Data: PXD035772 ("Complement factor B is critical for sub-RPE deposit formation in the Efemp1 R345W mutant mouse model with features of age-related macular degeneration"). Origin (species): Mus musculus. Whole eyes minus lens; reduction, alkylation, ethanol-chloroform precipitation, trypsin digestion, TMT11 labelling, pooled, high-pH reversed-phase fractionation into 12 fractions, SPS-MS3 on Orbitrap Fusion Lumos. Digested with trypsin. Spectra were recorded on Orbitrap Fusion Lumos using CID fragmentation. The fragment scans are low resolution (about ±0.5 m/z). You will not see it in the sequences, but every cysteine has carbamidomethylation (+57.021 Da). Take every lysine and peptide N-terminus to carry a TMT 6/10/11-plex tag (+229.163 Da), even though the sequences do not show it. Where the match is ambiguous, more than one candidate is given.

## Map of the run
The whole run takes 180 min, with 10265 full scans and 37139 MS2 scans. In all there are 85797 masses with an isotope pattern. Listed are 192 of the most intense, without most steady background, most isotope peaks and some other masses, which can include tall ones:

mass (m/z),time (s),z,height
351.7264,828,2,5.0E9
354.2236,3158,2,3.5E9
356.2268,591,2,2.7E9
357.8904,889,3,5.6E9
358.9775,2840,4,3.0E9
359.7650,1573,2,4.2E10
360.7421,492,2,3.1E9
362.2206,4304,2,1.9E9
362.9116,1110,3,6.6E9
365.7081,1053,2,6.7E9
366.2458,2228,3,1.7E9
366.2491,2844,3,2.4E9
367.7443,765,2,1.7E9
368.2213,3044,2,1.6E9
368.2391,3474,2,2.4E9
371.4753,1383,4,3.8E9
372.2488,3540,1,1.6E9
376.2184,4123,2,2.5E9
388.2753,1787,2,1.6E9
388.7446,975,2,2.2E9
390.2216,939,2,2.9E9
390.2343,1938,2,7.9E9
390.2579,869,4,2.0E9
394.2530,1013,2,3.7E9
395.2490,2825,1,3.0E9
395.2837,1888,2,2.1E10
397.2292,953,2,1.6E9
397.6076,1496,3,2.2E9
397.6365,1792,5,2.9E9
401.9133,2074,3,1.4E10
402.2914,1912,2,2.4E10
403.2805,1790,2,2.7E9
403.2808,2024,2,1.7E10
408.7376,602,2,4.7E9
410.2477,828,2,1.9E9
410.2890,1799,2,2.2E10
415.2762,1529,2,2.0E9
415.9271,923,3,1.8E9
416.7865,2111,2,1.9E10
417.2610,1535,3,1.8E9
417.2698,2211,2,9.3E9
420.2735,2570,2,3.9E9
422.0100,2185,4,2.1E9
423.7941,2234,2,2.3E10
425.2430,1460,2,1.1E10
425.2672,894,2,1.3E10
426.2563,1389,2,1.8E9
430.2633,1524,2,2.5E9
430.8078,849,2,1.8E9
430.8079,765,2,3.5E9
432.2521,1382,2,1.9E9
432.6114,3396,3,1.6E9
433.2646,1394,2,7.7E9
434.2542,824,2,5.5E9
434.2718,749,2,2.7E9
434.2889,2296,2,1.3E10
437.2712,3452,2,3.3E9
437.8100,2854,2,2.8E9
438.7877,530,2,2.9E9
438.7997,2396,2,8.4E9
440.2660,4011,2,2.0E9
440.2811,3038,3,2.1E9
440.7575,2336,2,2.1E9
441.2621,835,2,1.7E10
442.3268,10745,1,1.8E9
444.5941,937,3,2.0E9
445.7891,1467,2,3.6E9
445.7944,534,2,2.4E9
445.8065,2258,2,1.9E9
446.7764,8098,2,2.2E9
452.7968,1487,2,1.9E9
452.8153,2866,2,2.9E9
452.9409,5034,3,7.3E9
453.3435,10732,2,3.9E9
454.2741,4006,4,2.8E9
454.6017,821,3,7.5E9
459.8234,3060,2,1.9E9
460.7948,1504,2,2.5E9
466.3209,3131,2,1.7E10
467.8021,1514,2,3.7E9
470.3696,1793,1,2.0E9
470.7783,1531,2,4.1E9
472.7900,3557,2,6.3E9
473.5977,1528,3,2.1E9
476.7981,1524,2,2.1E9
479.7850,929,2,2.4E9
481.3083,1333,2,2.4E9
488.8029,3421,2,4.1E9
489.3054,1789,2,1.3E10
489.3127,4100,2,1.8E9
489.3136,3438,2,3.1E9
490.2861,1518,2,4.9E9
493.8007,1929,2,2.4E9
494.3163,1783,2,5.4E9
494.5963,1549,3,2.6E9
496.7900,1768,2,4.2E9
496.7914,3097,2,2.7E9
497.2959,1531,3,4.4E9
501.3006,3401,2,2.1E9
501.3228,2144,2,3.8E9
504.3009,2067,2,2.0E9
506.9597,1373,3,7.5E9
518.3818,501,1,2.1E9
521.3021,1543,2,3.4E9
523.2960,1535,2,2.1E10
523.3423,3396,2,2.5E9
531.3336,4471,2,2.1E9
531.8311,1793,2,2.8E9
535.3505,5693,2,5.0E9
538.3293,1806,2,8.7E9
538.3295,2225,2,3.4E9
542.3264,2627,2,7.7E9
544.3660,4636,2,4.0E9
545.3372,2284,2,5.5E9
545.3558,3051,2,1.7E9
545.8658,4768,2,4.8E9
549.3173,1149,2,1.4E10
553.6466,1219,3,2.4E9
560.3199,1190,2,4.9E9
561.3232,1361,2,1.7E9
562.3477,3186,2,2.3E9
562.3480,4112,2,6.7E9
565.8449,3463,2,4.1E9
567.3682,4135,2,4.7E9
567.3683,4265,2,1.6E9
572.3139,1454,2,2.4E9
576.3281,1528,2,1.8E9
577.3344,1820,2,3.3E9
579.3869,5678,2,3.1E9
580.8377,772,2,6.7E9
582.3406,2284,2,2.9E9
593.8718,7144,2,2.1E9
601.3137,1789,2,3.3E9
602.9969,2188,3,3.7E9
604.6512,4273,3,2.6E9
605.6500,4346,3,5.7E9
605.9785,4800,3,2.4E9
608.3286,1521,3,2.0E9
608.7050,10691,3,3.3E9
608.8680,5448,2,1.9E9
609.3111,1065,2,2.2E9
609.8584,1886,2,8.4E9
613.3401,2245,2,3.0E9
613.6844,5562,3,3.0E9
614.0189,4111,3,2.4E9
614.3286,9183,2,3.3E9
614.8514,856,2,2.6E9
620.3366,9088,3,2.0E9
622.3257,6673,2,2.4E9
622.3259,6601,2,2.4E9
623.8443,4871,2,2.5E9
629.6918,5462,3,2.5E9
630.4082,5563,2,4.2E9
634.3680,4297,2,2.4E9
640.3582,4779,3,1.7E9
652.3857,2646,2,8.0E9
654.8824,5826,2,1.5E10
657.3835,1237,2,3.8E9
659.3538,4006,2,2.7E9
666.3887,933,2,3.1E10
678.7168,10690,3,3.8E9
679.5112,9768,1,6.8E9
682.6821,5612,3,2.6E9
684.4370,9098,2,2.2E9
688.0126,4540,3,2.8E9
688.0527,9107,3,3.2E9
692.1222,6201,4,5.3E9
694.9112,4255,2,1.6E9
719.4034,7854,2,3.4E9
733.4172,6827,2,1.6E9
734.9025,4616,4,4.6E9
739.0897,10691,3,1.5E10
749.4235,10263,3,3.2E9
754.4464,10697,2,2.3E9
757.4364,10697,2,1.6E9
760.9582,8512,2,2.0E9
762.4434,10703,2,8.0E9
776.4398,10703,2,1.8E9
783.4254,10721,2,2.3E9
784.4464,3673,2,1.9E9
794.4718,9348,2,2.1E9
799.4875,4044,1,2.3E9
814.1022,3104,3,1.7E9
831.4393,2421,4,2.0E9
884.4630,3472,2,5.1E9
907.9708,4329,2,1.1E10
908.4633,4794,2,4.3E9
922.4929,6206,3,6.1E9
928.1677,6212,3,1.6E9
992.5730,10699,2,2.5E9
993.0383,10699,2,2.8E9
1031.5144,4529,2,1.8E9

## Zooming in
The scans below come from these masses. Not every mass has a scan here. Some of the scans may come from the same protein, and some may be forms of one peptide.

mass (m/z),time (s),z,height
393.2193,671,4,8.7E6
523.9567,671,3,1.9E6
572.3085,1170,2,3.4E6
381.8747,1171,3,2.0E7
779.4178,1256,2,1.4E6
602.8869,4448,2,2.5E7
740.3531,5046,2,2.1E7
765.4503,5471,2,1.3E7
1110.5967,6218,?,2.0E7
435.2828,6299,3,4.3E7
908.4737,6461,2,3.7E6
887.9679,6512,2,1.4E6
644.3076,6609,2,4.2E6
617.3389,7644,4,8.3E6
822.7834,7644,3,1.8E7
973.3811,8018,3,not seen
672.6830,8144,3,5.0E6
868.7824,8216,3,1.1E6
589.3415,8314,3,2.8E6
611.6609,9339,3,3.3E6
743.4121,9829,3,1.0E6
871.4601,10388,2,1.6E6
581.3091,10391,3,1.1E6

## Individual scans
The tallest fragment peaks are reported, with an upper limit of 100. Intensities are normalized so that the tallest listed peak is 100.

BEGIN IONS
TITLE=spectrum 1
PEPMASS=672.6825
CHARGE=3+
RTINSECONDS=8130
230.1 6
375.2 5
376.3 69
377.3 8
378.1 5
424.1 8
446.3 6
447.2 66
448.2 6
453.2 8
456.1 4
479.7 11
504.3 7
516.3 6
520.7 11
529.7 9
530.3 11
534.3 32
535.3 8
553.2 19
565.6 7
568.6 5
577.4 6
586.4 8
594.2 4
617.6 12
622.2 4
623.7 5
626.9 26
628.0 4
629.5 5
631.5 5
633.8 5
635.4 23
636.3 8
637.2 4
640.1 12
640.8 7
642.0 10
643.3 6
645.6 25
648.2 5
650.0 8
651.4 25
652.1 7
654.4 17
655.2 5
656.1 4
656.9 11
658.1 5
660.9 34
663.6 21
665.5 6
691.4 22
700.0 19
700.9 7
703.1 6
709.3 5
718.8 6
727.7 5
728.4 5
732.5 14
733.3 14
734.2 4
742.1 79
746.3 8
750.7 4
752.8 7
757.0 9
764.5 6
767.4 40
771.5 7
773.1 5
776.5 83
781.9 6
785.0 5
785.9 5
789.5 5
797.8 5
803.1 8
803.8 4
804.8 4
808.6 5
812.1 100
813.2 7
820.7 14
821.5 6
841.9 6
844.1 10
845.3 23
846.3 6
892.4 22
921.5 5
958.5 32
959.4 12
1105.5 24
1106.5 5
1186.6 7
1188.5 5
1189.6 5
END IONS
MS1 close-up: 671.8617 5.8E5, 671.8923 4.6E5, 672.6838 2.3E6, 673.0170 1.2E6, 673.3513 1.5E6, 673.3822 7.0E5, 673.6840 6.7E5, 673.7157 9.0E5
Fragment matches: y1 +K 376.3, y2 +A 447.2, y3 +S 534.3, y4 +T 635.4, y5 +E 764.5, y7(2+) +FM[+15.9949] 529.7, y8(2+) +L 586.4, b6 845.3, b7 +L 958.5, b7(2+) 479.7, b8 +F 1105.5, b8(2+) 553.2, b9(2+) +M[+15.9949] 626.9, b10(2+) +E 691.4, b11(2+) +T 742.1, b13(2+) +SA 820.7, y3-18 516.3, y5-18 746.3, y7-18(2+) 520.7, b12-18(2+) 776.5, b13-18(2+) 812.1, y1 isotope 377.3, y2 isotope 448.2, y3 isotope 535.3, y4 isotope 636.3, b6 isotope 846.3, b7 isotope 959.4, b8 isotope 1106.5
Top hit: ADDNSLLFM[+15.9949]ETSAK [99%]
From: Ras-related protein Rab-5B (Rab5b, P61021) (or a close relative)

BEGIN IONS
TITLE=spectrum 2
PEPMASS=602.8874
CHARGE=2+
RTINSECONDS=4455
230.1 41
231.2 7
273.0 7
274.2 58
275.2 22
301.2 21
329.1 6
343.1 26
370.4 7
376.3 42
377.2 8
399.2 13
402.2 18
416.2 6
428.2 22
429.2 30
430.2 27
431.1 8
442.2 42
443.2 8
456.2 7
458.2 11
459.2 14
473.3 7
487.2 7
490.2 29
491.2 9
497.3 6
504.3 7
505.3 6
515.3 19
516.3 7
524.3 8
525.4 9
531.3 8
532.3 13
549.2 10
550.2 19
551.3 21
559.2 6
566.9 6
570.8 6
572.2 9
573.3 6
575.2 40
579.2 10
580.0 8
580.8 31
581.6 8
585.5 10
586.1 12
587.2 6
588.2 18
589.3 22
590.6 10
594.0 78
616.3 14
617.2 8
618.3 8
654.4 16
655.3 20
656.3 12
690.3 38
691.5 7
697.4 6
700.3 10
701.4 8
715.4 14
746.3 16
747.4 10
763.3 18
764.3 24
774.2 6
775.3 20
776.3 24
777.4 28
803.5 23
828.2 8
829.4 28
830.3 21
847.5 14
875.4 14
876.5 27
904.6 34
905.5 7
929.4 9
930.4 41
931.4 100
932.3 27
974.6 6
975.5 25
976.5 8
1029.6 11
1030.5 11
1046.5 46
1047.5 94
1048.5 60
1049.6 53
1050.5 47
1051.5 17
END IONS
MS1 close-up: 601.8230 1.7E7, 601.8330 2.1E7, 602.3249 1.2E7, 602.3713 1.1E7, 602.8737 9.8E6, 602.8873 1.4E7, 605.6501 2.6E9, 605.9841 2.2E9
Fragment matches: y1 +K 376.3, y2 +N 490.2, y3 +V 589.3, y4 +T 690.3, y5 +L 803.5, y6 +T 904.6, b1 +A 301.2, b2 +T 402.2, b3 +L 515.3, b4 +T 616.3, b5 +V 715.4, b6 +N 829.4, y2-17 473.3, b3-18 497.3, b5-18 697.4, a3 487.2, precursor-18(2+) 594.0, y1 isotope 377.2, y2 isotope 491.2, b3 isotope 516.3, y4 isotope 691.5, y6 isotope 905.5
Top hit: ATLTVNK [99%]
From: Immunoglobulin heavy variable 1-22 (Ighv1-22, A0A075B5U7)

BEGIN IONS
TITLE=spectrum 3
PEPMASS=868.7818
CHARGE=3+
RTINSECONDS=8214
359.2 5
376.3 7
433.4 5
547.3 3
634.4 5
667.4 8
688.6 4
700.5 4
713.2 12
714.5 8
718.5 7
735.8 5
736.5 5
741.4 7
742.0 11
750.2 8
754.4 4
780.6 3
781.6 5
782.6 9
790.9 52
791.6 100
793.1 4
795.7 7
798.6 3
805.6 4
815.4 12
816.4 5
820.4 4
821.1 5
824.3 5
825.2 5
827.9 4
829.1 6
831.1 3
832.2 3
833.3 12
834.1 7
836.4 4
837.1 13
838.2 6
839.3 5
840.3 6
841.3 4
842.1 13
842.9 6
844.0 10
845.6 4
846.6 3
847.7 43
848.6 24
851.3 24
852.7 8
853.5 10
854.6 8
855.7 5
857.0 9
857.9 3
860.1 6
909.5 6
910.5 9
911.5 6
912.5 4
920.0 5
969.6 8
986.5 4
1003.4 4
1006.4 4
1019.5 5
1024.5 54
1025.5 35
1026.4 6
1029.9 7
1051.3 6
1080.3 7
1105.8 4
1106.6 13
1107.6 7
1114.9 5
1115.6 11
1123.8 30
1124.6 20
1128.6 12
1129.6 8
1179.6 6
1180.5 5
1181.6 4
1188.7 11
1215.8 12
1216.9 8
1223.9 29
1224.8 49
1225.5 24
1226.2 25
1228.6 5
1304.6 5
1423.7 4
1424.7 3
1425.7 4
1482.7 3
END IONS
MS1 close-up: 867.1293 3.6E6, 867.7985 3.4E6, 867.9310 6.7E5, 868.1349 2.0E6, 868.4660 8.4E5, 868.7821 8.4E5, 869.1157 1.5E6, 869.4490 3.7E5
Fragment matches: no ion series assigned
Top hit: no peptide assigned

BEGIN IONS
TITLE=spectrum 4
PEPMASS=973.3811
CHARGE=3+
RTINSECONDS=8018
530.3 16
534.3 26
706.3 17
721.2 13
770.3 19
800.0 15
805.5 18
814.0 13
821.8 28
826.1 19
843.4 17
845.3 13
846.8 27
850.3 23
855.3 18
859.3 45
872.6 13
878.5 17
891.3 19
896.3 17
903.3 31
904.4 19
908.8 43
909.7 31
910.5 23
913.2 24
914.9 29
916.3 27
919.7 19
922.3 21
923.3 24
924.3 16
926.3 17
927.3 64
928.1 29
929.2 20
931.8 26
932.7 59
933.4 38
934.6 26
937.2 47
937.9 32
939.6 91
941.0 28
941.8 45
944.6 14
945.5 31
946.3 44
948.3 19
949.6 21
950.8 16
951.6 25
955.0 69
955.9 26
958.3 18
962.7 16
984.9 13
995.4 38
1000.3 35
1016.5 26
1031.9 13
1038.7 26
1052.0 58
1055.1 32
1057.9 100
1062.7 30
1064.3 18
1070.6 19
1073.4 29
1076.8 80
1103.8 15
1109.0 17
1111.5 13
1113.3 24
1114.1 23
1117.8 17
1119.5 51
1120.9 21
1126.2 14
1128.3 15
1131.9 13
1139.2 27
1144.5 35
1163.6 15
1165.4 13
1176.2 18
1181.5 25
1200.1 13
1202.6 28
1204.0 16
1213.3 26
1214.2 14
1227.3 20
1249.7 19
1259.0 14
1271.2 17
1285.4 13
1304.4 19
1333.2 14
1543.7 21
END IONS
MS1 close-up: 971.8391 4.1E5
Fragment matches: no ion series assigned
Top hit: unidentified

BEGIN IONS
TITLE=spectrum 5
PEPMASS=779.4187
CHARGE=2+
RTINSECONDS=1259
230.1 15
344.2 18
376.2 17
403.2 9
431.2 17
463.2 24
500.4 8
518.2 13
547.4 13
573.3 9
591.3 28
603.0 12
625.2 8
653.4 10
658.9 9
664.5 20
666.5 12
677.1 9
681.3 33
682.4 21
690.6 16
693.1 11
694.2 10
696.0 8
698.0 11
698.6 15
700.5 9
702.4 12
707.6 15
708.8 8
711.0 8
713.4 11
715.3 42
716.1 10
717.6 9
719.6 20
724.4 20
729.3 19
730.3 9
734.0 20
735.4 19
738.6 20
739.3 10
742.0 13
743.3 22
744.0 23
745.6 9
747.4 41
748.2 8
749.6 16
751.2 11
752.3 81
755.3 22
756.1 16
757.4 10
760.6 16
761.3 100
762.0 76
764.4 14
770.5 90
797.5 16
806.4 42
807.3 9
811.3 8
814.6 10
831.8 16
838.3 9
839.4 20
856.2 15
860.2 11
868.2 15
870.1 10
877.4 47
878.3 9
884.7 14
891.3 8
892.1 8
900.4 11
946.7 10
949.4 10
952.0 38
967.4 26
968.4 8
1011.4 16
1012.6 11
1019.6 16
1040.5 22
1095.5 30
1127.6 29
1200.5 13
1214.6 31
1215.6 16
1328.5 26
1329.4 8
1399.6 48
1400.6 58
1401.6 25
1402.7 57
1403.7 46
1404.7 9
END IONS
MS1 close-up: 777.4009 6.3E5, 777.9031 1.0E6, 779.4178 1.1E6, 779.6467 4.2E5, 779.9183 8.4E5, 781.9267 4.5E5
Fragment matches: y1 +K 376.2, y2 +S 463.2, y3 +Q 591.3, y5 +SQ 806.4, y6 +A 877.4, y7 +Y 1040.5, y8 +S 1127.6, y9 +S 1214.6, b1 +N 344.2, b2 +S 431.2, b3 +S 518.2, b4 +Y 681.3, b5 +A 752.3, b6 +S 839.4, b7 +Q 967.4, b8 +Q 1095.5, y4-17 702.4, b3-18 500.4, b7-18 949.4, a2 403.2, a6 811.3, precursor-18(2+) 770.5, y5 isotope 807.3, y6 isotope 878.3, b7 isotope 968.4, y9 isotope 1215.6
Top hit: NSSYASQQSK [99%]
From: Early estrogen-induced gene 1 protein (Eeig1, Q78T81)

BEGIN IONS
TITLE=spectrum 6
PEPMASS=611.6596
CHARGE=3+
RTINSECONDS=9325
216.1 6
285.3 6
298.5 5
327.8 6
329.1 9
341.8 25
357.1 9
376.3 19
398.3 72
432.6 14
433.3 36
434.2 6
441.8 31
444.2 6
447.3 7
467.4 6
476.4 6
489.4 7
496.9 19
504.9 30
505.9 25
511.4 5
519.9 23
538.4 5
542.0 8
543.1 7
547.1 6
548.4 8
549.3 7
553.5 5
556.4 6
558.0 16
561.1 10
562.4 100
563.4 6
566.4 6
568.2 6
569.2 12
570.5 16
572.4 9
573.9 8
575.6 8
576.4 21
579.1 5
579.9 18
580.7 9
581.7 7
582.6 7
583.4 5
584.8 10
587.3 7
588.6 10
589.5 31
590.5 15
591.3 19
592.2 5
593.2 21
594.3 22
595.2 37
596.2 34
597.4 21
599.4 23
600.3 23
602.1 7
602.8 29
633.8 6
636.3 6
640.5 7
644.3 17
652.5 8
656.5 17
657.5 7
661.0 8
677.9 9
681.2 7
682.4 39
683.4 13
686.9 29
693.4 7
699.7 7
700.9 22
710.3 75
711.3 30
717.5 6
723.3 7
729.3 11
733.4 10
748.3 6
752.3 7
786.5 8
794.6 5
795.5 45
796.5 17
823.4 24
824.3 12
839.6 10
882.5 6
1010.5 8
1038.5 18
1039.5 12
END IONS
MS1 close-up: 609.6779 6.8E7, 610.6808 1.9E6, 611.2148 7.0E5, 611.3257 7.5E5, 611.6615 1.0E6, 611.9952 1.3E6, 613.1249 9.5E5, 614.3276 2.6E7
Fragment matches: y5 595.2, y6 +D 710.3, y7 +L 823.4, y8(2+) +Q 476.4, y9 +S 1038.5, y9(2+) 519.9, y10(2+) +I 576.4, b4 682.4, b5 +I 795.5, b5(2+) 398.3, b6 +S 882.5, b6(2+) 441.8, b7 +Q 1010.5, b8(2+) +L 562.4, b13(2+) 839.6, b7-18(2+) 496.9, b4 isotope 683.4, y6 isotope 711.3, b5 isotope 796.5, y7 isotope 824.3, y9 isotope 1039.5
Top hit: QPNIISQLDPVNEH [99%]
From: ATP-dependent RNA helicase A (Dhx9, O70133)

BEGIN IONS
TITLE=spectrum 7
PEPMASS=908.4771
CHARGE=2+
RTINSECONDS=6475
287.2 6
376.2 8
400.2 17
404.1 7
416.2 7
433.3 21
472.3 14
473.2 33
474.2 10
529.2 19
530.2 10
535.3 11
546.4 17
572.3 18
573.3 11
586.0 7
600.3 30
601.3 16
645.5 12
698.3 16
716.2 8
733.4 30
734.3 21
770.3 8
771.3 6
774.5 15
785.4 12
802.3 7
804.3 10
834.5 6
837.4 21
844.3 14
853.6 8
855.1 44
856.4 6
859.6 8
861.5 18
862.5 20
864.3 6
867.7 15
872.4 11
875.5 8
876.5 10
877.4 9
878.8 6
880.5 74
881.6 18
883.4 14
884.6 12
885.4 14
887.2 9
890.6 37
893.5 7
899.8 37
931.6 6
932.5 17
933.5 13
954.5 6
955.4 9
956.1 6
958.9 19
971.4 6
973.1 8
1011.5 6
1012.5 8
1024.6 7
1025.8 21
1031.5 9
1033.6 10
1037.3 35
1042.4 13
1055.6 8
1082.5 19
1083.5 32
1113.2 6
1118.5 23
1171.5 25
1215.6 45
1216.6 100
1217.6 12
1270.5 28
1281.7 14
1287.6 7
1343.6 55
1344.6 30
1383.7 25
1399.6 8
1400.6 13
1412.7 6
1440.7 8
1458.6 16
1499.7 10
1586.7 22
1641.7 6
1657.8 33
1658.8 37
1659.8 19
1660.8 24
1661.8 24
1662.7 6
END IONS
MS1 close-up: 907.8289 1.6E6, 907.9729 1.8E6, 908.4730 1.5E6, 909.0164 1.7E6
Fragment matches: y2 +GK 433.3, y3 +L 546.4, y4 +V 645.5, y5 +E 774.5, y7 +QE 1031.5, y8 +S 1118.5, y9 +Y 1281.7, y10 +M 1412.7, y11 +S 1499.7, b2 +SS 404.1, b3 +M 535.3, b4 +Y 698.3, b5 +S 785.4, b7 +QE 1042.4, b8 +E 1171.5, b9 +V 1270.5, b10 +L 1383.7, b11 +G 1440.7, y2-17 416.2, a6 or y6-18 885.4, precursor-18(2+) 899.8
Top hit: SSMYSQEEVLGK [99%]
From: Nuclear pore complex protein Nup133 (Nup133, Q8R0G9)

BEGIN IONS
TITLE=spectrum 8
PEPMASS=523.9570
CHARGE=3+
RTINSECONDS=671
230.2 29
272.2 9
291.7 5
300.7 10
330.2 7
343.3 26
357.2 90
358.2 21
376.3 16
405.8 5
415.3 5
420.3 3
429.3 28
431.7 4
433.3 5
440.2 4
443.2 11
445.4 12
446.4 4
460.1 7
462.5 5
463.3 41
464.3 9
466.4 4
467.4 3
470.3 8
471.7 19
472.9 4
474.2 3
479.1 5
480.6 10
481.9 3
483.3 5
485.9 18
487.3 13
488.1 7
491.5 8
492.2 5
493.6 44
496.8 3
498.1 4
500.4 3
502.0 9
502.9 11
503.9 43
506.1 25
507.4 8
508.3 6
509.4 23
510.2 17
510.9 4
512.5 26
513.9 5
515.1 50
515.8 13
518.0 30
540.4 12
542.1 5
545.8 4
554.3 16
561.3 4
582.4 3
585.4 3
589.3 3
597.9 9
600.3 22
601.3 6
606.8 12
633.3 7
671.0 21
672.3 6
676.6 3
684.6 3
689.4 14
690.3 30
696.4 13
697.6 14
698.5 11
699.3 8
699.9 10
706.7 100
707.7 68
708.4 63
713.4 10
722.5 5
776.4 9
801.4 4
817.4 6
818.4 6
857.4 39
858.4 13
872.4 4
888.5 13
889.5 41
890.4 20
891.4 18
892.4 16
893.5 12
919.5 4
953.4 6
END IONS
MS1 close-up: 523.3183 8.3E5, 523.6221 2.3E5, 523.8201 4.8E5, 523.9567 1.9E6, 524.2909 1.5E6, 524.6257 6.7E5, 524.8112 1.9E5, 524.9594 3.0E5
Fragment matches: y1 +K 376.3, y2 +S 463.3, y3 +H 600.3, y3(2+) 300.7, y5 +PC 857.4, y5(2+) 429.3, y6(2+) +E 493.6, b2 +TR 487.3, b4 +PE 713.4, b4(2+) 357.2, b5(2+) +P 405.8, b6(2+) +C 485.9, b7(2+) +H 554.3, b8(2+) +S 597.9, y2-18 445.4, precursor-18(3+) 518.0, y2-18 isotope 446.4, y2 isotope 464.3, y3 isotope 601.3, y5 isotope 858.4
Top hit: TRPEPCHSK [99%]
From: Plasma kallikrein (Klkb1, P26262)

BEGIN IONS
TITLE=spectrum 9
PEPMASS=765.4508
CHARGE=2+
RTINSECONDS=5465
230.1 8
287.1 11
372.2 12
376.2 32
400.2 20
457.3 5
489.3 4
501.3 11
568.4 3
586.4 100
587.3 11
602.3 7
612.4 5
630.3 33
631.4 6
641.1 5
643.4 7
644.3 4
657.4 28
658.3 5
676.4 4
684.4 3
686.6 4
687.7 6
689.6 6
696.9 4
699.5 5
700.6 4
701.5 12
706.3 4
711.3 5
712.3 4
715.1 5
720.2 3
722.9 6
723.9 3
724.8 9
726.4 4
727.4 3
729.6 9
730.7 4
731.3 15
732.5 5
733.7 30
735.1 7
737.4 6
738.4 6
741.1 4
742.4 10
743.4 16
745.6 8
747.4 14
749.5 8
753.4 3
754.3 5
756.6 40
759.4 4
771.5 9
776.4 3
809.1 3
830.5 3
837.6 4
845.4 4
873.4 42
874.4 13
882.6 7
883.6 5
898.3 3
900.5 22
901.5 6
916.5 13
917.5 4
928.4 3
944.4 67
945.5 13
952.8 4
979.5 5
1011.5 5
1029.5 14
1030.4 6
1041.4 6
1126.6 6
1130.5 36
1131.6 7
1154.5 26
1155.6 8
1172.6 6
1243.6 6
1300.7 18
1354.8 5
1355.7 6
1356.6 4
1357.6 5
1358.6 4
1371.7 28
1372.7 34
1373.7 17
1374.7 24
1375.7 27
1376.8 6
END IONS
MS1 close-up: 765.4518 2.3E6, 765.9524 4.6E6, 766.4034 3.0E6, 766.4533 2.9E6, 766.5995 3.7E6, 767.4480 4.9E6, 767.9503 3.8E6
Fragment matches: y1 +K 376.2, y2 +L 489.3, y3 +P 586.4, y4 +A 657.4, y5 +N 771.5, y6 +E 900.5, y7 +E 1029.5, y8 +T 1130.5, y9 +I 1243.6, b1 +G 287.1, b2 +I 400.2, b3 +T 501.3, b4 +E 630.3, b5 +E 759.4, b6 +N 873.4, b7 +A 944.4, b8 +P 1041.4, b9 +L 1154.5, y3-18 568.4, y7-18 1011.5, a2 372.2, a4 602.3, a5 731.3, a6 845.4, a7 916.5, a9 1126.6, precursor-18(2+) 756.6, y3 isotope 587.3, b4 isotope 631.4, y4 isotope 658.3, b6 isotope 874.4, y6 isotope 901.5, b7 isotope 945.5, y7 isotope 1030.4, y8 isotope 1131.6, b9 isotope 1155.6
Top hit: GITEENAPLK [99%]
From: Alpha-1-antitrypsin 1-4 (Serpina1d, Q00897) (or a close relative)

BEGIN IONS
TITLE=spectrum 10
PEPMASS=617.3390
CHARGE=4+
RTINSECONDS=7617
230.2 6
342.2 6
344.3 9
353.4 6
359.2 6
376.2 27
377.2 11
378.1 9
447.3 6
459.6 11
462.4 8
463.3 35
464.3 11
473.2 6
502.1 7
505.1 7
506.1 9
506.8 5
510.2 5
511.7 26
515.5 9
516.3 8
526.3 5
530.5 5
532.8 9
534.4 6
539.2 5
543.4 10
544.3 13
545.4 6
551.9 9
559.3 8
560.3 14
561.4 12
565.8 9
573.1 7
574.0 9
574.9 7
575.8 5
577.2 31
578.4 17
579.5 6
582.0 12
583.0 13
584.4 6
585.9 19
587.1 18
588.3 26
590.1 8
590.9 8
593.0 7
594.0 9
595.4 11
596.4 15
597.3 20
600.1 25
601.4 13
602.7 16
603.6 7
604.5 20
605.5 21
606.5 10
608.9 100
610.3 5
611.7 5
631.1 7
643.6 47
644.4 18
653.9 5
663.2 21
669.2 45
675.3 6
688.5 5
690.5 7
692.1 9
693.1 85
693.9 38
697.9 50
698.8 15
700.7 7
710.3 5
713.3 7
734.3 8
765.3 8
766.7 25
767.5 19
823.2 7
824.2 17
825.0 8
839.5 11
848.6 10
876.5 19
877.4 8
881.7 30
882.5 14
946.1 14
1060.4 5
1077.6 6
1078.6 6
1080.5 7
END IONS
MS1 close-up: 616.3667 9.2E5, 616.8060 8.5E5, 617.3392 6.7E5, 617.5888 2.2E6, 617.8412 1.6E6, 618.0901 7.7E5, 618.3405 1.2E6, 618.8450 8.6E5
Fragment matches: y1 +K 376.2, y2 +S 463.3, y3 +N 577.2, b7(2+) 643.6, b8(2+) +V 693.1, b9(2+) +M[+15.9949] 766.7, b10(2+) +D 824.2, b11(2+) +D 881.7, y1-17 359.2, a1 or y3-18 559.3, y2 isotope 464.3
Top hit: KLEDDILVM[+15.9949]DDQNSK [99%]
From: Myosin-11 (Myh11, O08638)

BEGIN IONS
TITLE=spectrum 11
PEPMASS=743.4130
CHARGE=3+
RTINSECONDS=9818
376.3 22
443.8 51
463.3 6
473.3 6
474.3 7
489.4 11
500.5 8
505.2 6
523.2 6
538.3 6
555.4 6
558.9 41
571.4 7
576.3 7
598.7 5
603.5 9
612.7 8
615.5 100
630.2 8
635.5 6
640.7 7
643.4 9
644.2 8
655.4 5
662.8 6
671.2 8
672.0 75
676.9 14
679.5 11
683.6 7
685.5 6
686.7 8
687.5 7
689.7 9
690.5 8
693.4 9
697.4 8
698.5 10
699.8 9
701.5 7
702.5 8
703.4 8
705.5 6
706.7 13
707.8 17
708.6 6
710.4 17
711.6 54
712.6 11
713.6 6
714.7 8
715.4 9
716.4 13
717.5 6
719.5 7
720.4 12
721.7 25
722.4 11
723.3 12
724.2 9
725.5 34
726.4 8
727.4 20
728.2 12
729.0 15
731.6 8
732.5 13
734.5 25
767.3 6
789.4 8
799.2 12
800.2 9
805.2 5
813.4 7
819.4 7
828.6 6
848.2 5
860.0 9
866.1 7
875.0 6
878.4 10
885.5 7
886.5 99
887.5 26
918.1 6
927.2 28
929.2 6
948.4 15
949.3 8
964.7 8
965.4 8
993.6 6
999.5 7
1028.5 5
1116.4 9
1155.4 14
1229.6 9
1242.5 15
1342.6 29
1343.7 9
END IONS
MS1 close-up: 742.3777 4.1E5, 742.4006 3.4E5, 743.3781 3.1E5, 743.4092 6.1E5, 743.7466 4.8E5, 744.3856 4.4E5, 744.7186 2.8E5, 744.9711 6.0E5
Fragment matches: y1 +K 376.3, y2 +I 489.4, y3 +N 603.5, y4 +E 732.5, y5 +G 789.4, y6 +P 886.5, y6(2+) 443.8, y11(2+) 705.5, b5 819.4, b6 +E 948.4, b8 +PA 1116.4, b8(2+) 558.9, b9 +L 1229.6, b9(2+) 615.5, b10 +L 1342.6, b10(2+) 672.0, b11(2+) +P 720.4, b13(2+) +GE 813.4, b15(2+) +NI 927.2, y4-17 715.4, b11-18(2+) 711.6, y6 isotope 887.5, b6 isotope 949.3, b10 isotope 1343.7
Top hit: LAEM[+15.9949]EEPALLPGENIK [99%]
From: Phosphatidylinositol-3,5-bisphosphate 3-phosphatase MTMR2 (Mtmr2, Q9Z2D1)

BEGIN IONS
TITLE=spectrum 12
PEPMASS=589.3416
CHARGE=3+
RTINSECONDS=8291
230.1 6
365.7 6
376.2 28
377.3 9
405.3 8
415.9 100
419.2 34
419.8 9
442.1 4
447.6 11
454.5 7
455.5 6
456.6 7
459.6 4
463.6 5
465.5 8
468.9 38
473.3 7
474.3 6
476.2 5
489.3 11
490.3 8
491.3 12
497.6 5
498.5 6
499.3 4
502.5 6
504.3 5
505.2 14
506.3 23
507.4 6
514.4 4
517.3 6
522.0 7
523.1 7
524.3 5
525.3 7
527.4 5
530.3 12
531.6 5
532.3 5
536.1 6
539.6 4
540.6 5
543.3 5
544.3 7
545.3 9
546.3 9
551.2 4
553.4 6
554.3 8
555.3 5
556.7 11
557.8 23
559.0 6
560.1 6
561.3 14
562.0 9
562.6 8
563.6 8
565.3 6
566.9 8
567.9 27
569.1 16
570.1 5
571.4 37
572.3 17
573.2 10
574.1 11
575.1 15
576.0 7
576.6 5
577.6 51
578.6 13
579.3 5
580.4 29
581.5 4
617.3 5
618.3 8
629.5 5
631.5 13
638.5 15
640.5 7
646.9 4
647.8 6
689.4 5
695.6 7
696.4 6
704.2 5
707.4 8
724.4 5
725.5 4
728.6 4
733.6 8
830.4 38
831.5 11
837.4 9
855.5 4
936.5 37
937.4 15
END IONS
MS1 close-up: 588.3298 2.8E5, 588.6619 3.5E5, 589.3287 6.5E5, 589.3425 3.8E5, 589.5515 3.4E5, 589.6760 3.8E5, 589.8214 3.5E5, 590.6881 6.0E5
Fragment matches: y1 +K 376.2, y2 +E 505.2, y3 +I 618.3, y4 +D 733.6, y5 +P 830.4, y5(2+) 415.9, b4 724.4, b5 +I 837.4, b5(2+) 419.2, b6 +V 936.5, b6(2+) 468.9, b8(2+) +PD 575.1, b9(2+) +I 631.5, y1 isotope 377.3, y5 isotope 831.5, b6 isotope 937.4
Top hit: HIDEIVPDIEK [85%]
From: Interferon-induced very large GTPase 1 (Gvin1, Q80SU7)

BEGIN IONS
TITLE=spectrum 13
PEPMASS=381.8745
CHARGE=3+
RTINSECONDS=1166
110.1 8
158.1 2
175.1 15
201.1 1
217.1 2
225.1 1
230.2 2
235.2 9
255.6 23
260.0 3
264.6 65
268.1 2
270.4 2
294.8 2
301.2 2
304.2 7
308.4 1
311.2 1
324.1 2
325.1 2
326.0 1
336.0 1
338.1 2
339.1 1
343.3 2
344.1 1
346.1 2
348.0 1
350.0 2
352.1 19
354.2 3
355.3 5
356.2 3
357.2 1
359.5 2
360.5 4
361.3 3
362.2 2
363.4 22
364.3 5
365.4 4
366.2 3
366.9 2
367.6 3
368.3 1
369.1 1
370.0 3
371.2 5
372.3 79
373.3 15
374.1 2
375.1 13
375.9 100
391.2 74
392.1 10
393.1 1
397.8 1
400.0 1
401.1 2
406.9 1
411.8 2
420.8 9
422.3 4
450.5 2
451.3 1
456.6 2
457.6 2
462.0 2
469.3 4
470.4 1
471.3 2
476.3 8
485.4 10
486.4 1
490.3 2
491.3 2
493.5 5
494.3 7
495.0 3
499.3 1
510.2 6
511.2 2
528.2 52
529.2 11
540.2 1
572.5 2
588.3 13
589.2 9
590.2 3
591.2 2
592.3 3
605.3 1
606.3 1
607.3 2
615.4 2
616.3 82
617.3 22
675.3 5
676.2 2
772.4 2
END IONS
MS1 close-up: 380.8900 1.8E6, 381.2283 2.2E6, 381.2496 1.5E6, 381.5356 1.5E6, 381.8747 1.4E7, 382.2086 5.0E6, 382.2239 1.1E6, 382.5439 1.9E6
Fragment matches: y1 +R 175.1, y2 +E 304.2, y3 +S 391.2, y4 +H 528.2, y4(2+) 264.6, y5 +F 675.3, y5(2+) 338.1, y7(2+) +AP 422.3, b2 +AA 372.3, b3 +P 469.3, b3(2+) 235.2, b4 +F 616.3, b6(2+) +HS 420.8, b7(2+) +E 485.4, y4-18(2+) 255.6, precursor-18(3+) 375.9, imm(H) 110.1, b2 isotope 373.3, y3 isotope 392.1, b3 isotope 470.4, y4 isotope 529.2, b4 isotope 617.3, y5 isotope 676.2
Top hit: AAPFHSER [99%]
From: Multiple PDZ domain protein (Mpdz, Q8VBX6)

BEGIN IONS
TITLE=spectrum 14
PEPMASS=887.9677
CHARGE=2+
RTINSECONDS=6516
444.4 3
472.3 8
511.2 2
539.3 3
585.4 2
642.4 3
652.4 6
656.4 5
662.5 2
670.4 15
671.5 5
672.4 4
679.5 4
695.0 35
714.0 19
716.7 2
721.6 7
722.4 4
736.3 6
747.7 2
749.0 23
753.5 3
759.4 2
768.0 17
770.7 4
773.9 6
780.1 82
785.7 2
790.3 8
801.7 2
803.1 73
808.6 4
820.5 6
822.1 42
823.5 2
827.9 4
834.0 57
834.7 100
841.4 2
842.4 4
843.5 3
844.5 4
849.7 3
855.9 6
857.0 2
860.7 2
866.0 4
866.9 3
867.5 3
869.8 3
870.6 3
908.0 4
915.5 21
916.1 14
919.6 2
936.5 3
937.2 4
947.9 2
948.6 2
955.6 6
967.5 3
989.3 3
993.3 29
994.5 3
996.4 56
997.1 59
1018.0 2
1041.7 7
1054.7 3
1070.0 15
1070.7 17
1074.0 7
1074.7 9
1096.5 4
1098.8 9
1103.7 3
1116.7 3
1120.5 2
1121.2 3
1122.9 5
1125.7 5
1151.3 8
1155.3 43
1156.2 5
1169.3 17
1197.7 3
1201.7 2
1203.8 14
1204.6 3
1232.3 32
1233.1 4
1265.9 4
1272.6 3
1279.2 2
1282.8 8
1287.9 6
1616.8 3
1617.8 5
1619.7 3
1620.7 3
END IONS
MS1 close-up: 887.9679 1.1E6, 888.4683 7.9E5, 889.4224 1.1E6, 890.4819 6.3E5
Fragment matches: y4 679.5, y5 +E 808.6, y6 +F 955.6, y7 +V 1054.7, y9 +SM 1272.6, b6 820.5, b7 +F 967.5, b8 +E 1096.5, b9 +T 1197.7
Top hit: GSESMVFETTTK [90%]
From: Nuclear pore complex protein Nup133 (Nup133, Q8R0G9)

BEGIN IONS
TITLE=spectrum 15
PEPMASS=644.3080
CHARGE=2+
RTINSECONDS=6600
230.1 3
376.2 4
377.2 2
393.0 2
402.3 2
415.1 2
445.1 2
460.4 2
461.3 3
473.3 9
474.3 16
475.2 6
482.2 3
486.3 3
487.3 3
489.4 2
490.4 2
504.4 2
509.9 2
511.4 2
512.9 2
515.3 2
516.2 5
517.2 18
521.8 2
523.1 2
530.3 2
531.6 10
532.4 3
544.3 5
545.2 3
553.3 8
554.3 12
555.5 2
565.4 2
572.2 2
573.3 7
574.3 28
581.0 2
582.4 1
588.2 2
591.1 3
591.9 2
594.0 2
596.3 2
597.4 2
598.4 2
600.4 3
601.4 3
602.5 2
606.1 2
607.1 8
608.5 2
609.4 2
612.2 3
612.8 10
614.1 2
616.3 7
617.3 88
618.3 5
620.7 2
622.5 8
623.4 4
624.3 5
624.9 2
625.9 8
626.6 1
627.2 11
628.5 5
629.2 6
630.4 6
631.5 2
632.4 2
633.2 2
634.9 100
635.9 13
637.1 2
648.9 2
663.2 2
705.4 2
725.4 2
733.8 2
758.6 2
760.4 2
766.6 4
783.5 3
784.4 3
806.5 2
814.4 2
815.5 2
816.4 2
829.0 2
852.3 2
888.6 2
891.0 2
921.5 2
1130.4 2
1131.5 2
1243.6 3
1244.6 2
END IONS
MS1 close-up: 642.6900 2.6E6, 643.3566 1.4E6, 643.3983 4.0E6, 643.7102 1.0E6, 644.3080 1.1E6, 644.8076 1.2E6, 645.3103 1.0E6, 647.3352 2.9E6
Fragment matches: no ion series assigned
Top hit: unidentified

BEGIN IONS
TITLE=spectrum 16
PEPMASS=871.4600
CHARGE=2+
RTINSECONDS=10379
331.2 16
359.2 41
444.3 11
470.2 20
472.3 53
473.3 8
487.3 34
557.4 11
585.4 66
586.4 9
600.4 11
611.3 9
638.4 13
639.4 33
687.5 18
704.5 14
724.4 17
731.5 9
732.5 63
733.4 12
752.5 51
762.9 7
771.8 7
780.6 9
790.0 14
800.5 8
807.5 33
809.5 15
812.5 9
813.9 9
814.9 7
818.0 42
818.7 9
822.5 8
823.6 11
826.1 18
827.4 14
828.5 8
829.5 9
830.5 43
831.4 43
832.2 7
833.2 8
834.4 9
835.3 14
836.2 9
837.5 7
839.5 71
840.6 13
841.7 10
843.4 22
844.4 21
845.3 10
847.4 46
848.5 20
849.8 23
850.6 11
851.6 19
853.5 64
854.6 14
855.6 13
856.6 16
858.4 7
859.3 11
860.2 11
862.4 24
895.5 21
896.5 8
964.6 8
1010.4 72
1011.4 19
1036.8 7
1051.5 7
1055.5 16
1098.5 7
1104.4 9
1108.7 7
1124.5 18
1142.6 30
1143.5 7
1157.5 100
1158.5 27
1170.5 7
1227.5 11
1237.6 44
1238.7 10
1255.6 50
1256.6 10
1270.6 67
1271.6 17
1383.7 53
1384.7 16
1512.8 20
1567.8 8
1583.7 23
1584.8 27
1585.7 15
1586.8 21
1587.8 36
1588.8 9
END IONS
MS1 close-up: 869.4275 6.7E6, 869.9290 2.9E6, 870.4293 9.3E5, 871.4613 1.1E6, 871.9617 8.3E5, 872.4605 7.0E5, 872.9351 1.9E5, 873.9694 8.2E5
Fragment matches: y4 487.3, y5 +L 600.4, y6 +S 687.5, y7 +C 847.4, y8 +Y 1010.4, y9 +F 1157.5, y10 +L 1270.6, y11 +L 1383.7, b1 +E 359.2, b2 +L 472.3, b3 +L 585.4, b4 +F 732.5, b5 +Y 895.5, b6 +C 1055.5, b7 +S 1142.6, b8 +L 1255.6, b11 +PQS 1567.8, y4-17 470.2, b7-18 1124.5, a1 331.2, a2 444.3, a3 557.4, a4 704.5, precursor-18(2+) 862.4, b2 isotope 473.3, b3 isotope 586.4, b4 isotope 733.4, y7 isotope 848.5, b5 isotope 896.5, y8 isotope 1011.4, b7 isotope 1143.5, y9 isotope 1158.5, b8 isotope 1256.6, y10 isotope 1271.6, y11 isotope 1384.7
Top hit: ELLFYCSLPQSR [99%]
From: Alpha-1-syntrophin (Snta1, Q61234)

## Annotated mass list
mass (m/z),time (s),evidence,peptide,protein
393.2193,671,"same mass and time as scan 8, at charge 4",TRPEPCHSK,Klkb1
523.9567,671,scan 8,TRPEPCHSK,Klkb1
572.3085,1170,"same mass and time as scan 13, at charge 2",AAPFHSER,Mpdz
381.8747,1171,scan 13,AAPFHSER,Mpdz
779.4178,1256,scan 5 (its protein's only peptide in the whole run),NSSYASQQSK,Eeig1 (rests on one peptide)
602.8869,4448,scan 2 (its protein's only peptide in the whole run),ATLTVNK,Ighv1-22 (rests on one peptide)
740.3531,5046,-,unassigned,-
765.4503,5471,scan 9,GITEENAPLK,Serpina1d (or a close relative)
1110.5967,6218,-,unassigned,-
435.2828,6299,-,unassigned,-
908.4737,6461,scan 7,SSMYSQEEVLGK,Nup133
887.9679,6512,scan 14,GSESMVFETTTK,Nup133
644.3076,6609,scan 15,unassigned,-
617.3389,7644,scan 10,KLEDDILVM[+15.9949]DDQNSK,Myh11
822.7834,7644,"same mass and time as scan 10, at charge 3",KLEDDILVM[+15.9949]DDQNSK,Myh11
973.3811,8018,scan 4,unassigned,-
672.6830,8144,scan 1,ADDNSLLFM[+15.9949]ETSAK,Rab5b (or a close relative)
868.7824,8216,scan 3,unassigned,-
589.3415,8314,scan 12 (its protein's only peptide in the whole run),HIDEIVPDIEK,Gvin1 (rests on one peptide)
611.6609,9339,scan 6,QPNIISQLDPVNEH,Dhx9
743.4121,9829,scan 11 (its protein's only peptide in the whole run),LAEM[+15.9949]EEPALLPGENIK,Mtmr2 (rests on one peptide)
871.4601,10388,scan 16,ELLFYCSLPQSR,Snta1
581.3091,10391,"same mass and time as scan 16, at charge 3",ELLFYCSLPQSR,Snta1

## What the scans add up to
- Scans 7 and 14: 2 peptides of Nuclear pore complex protein Nup133 (Nup133, Q8R0G9). These scans cover residues 497-508 and 746-757 of its 1155 residues.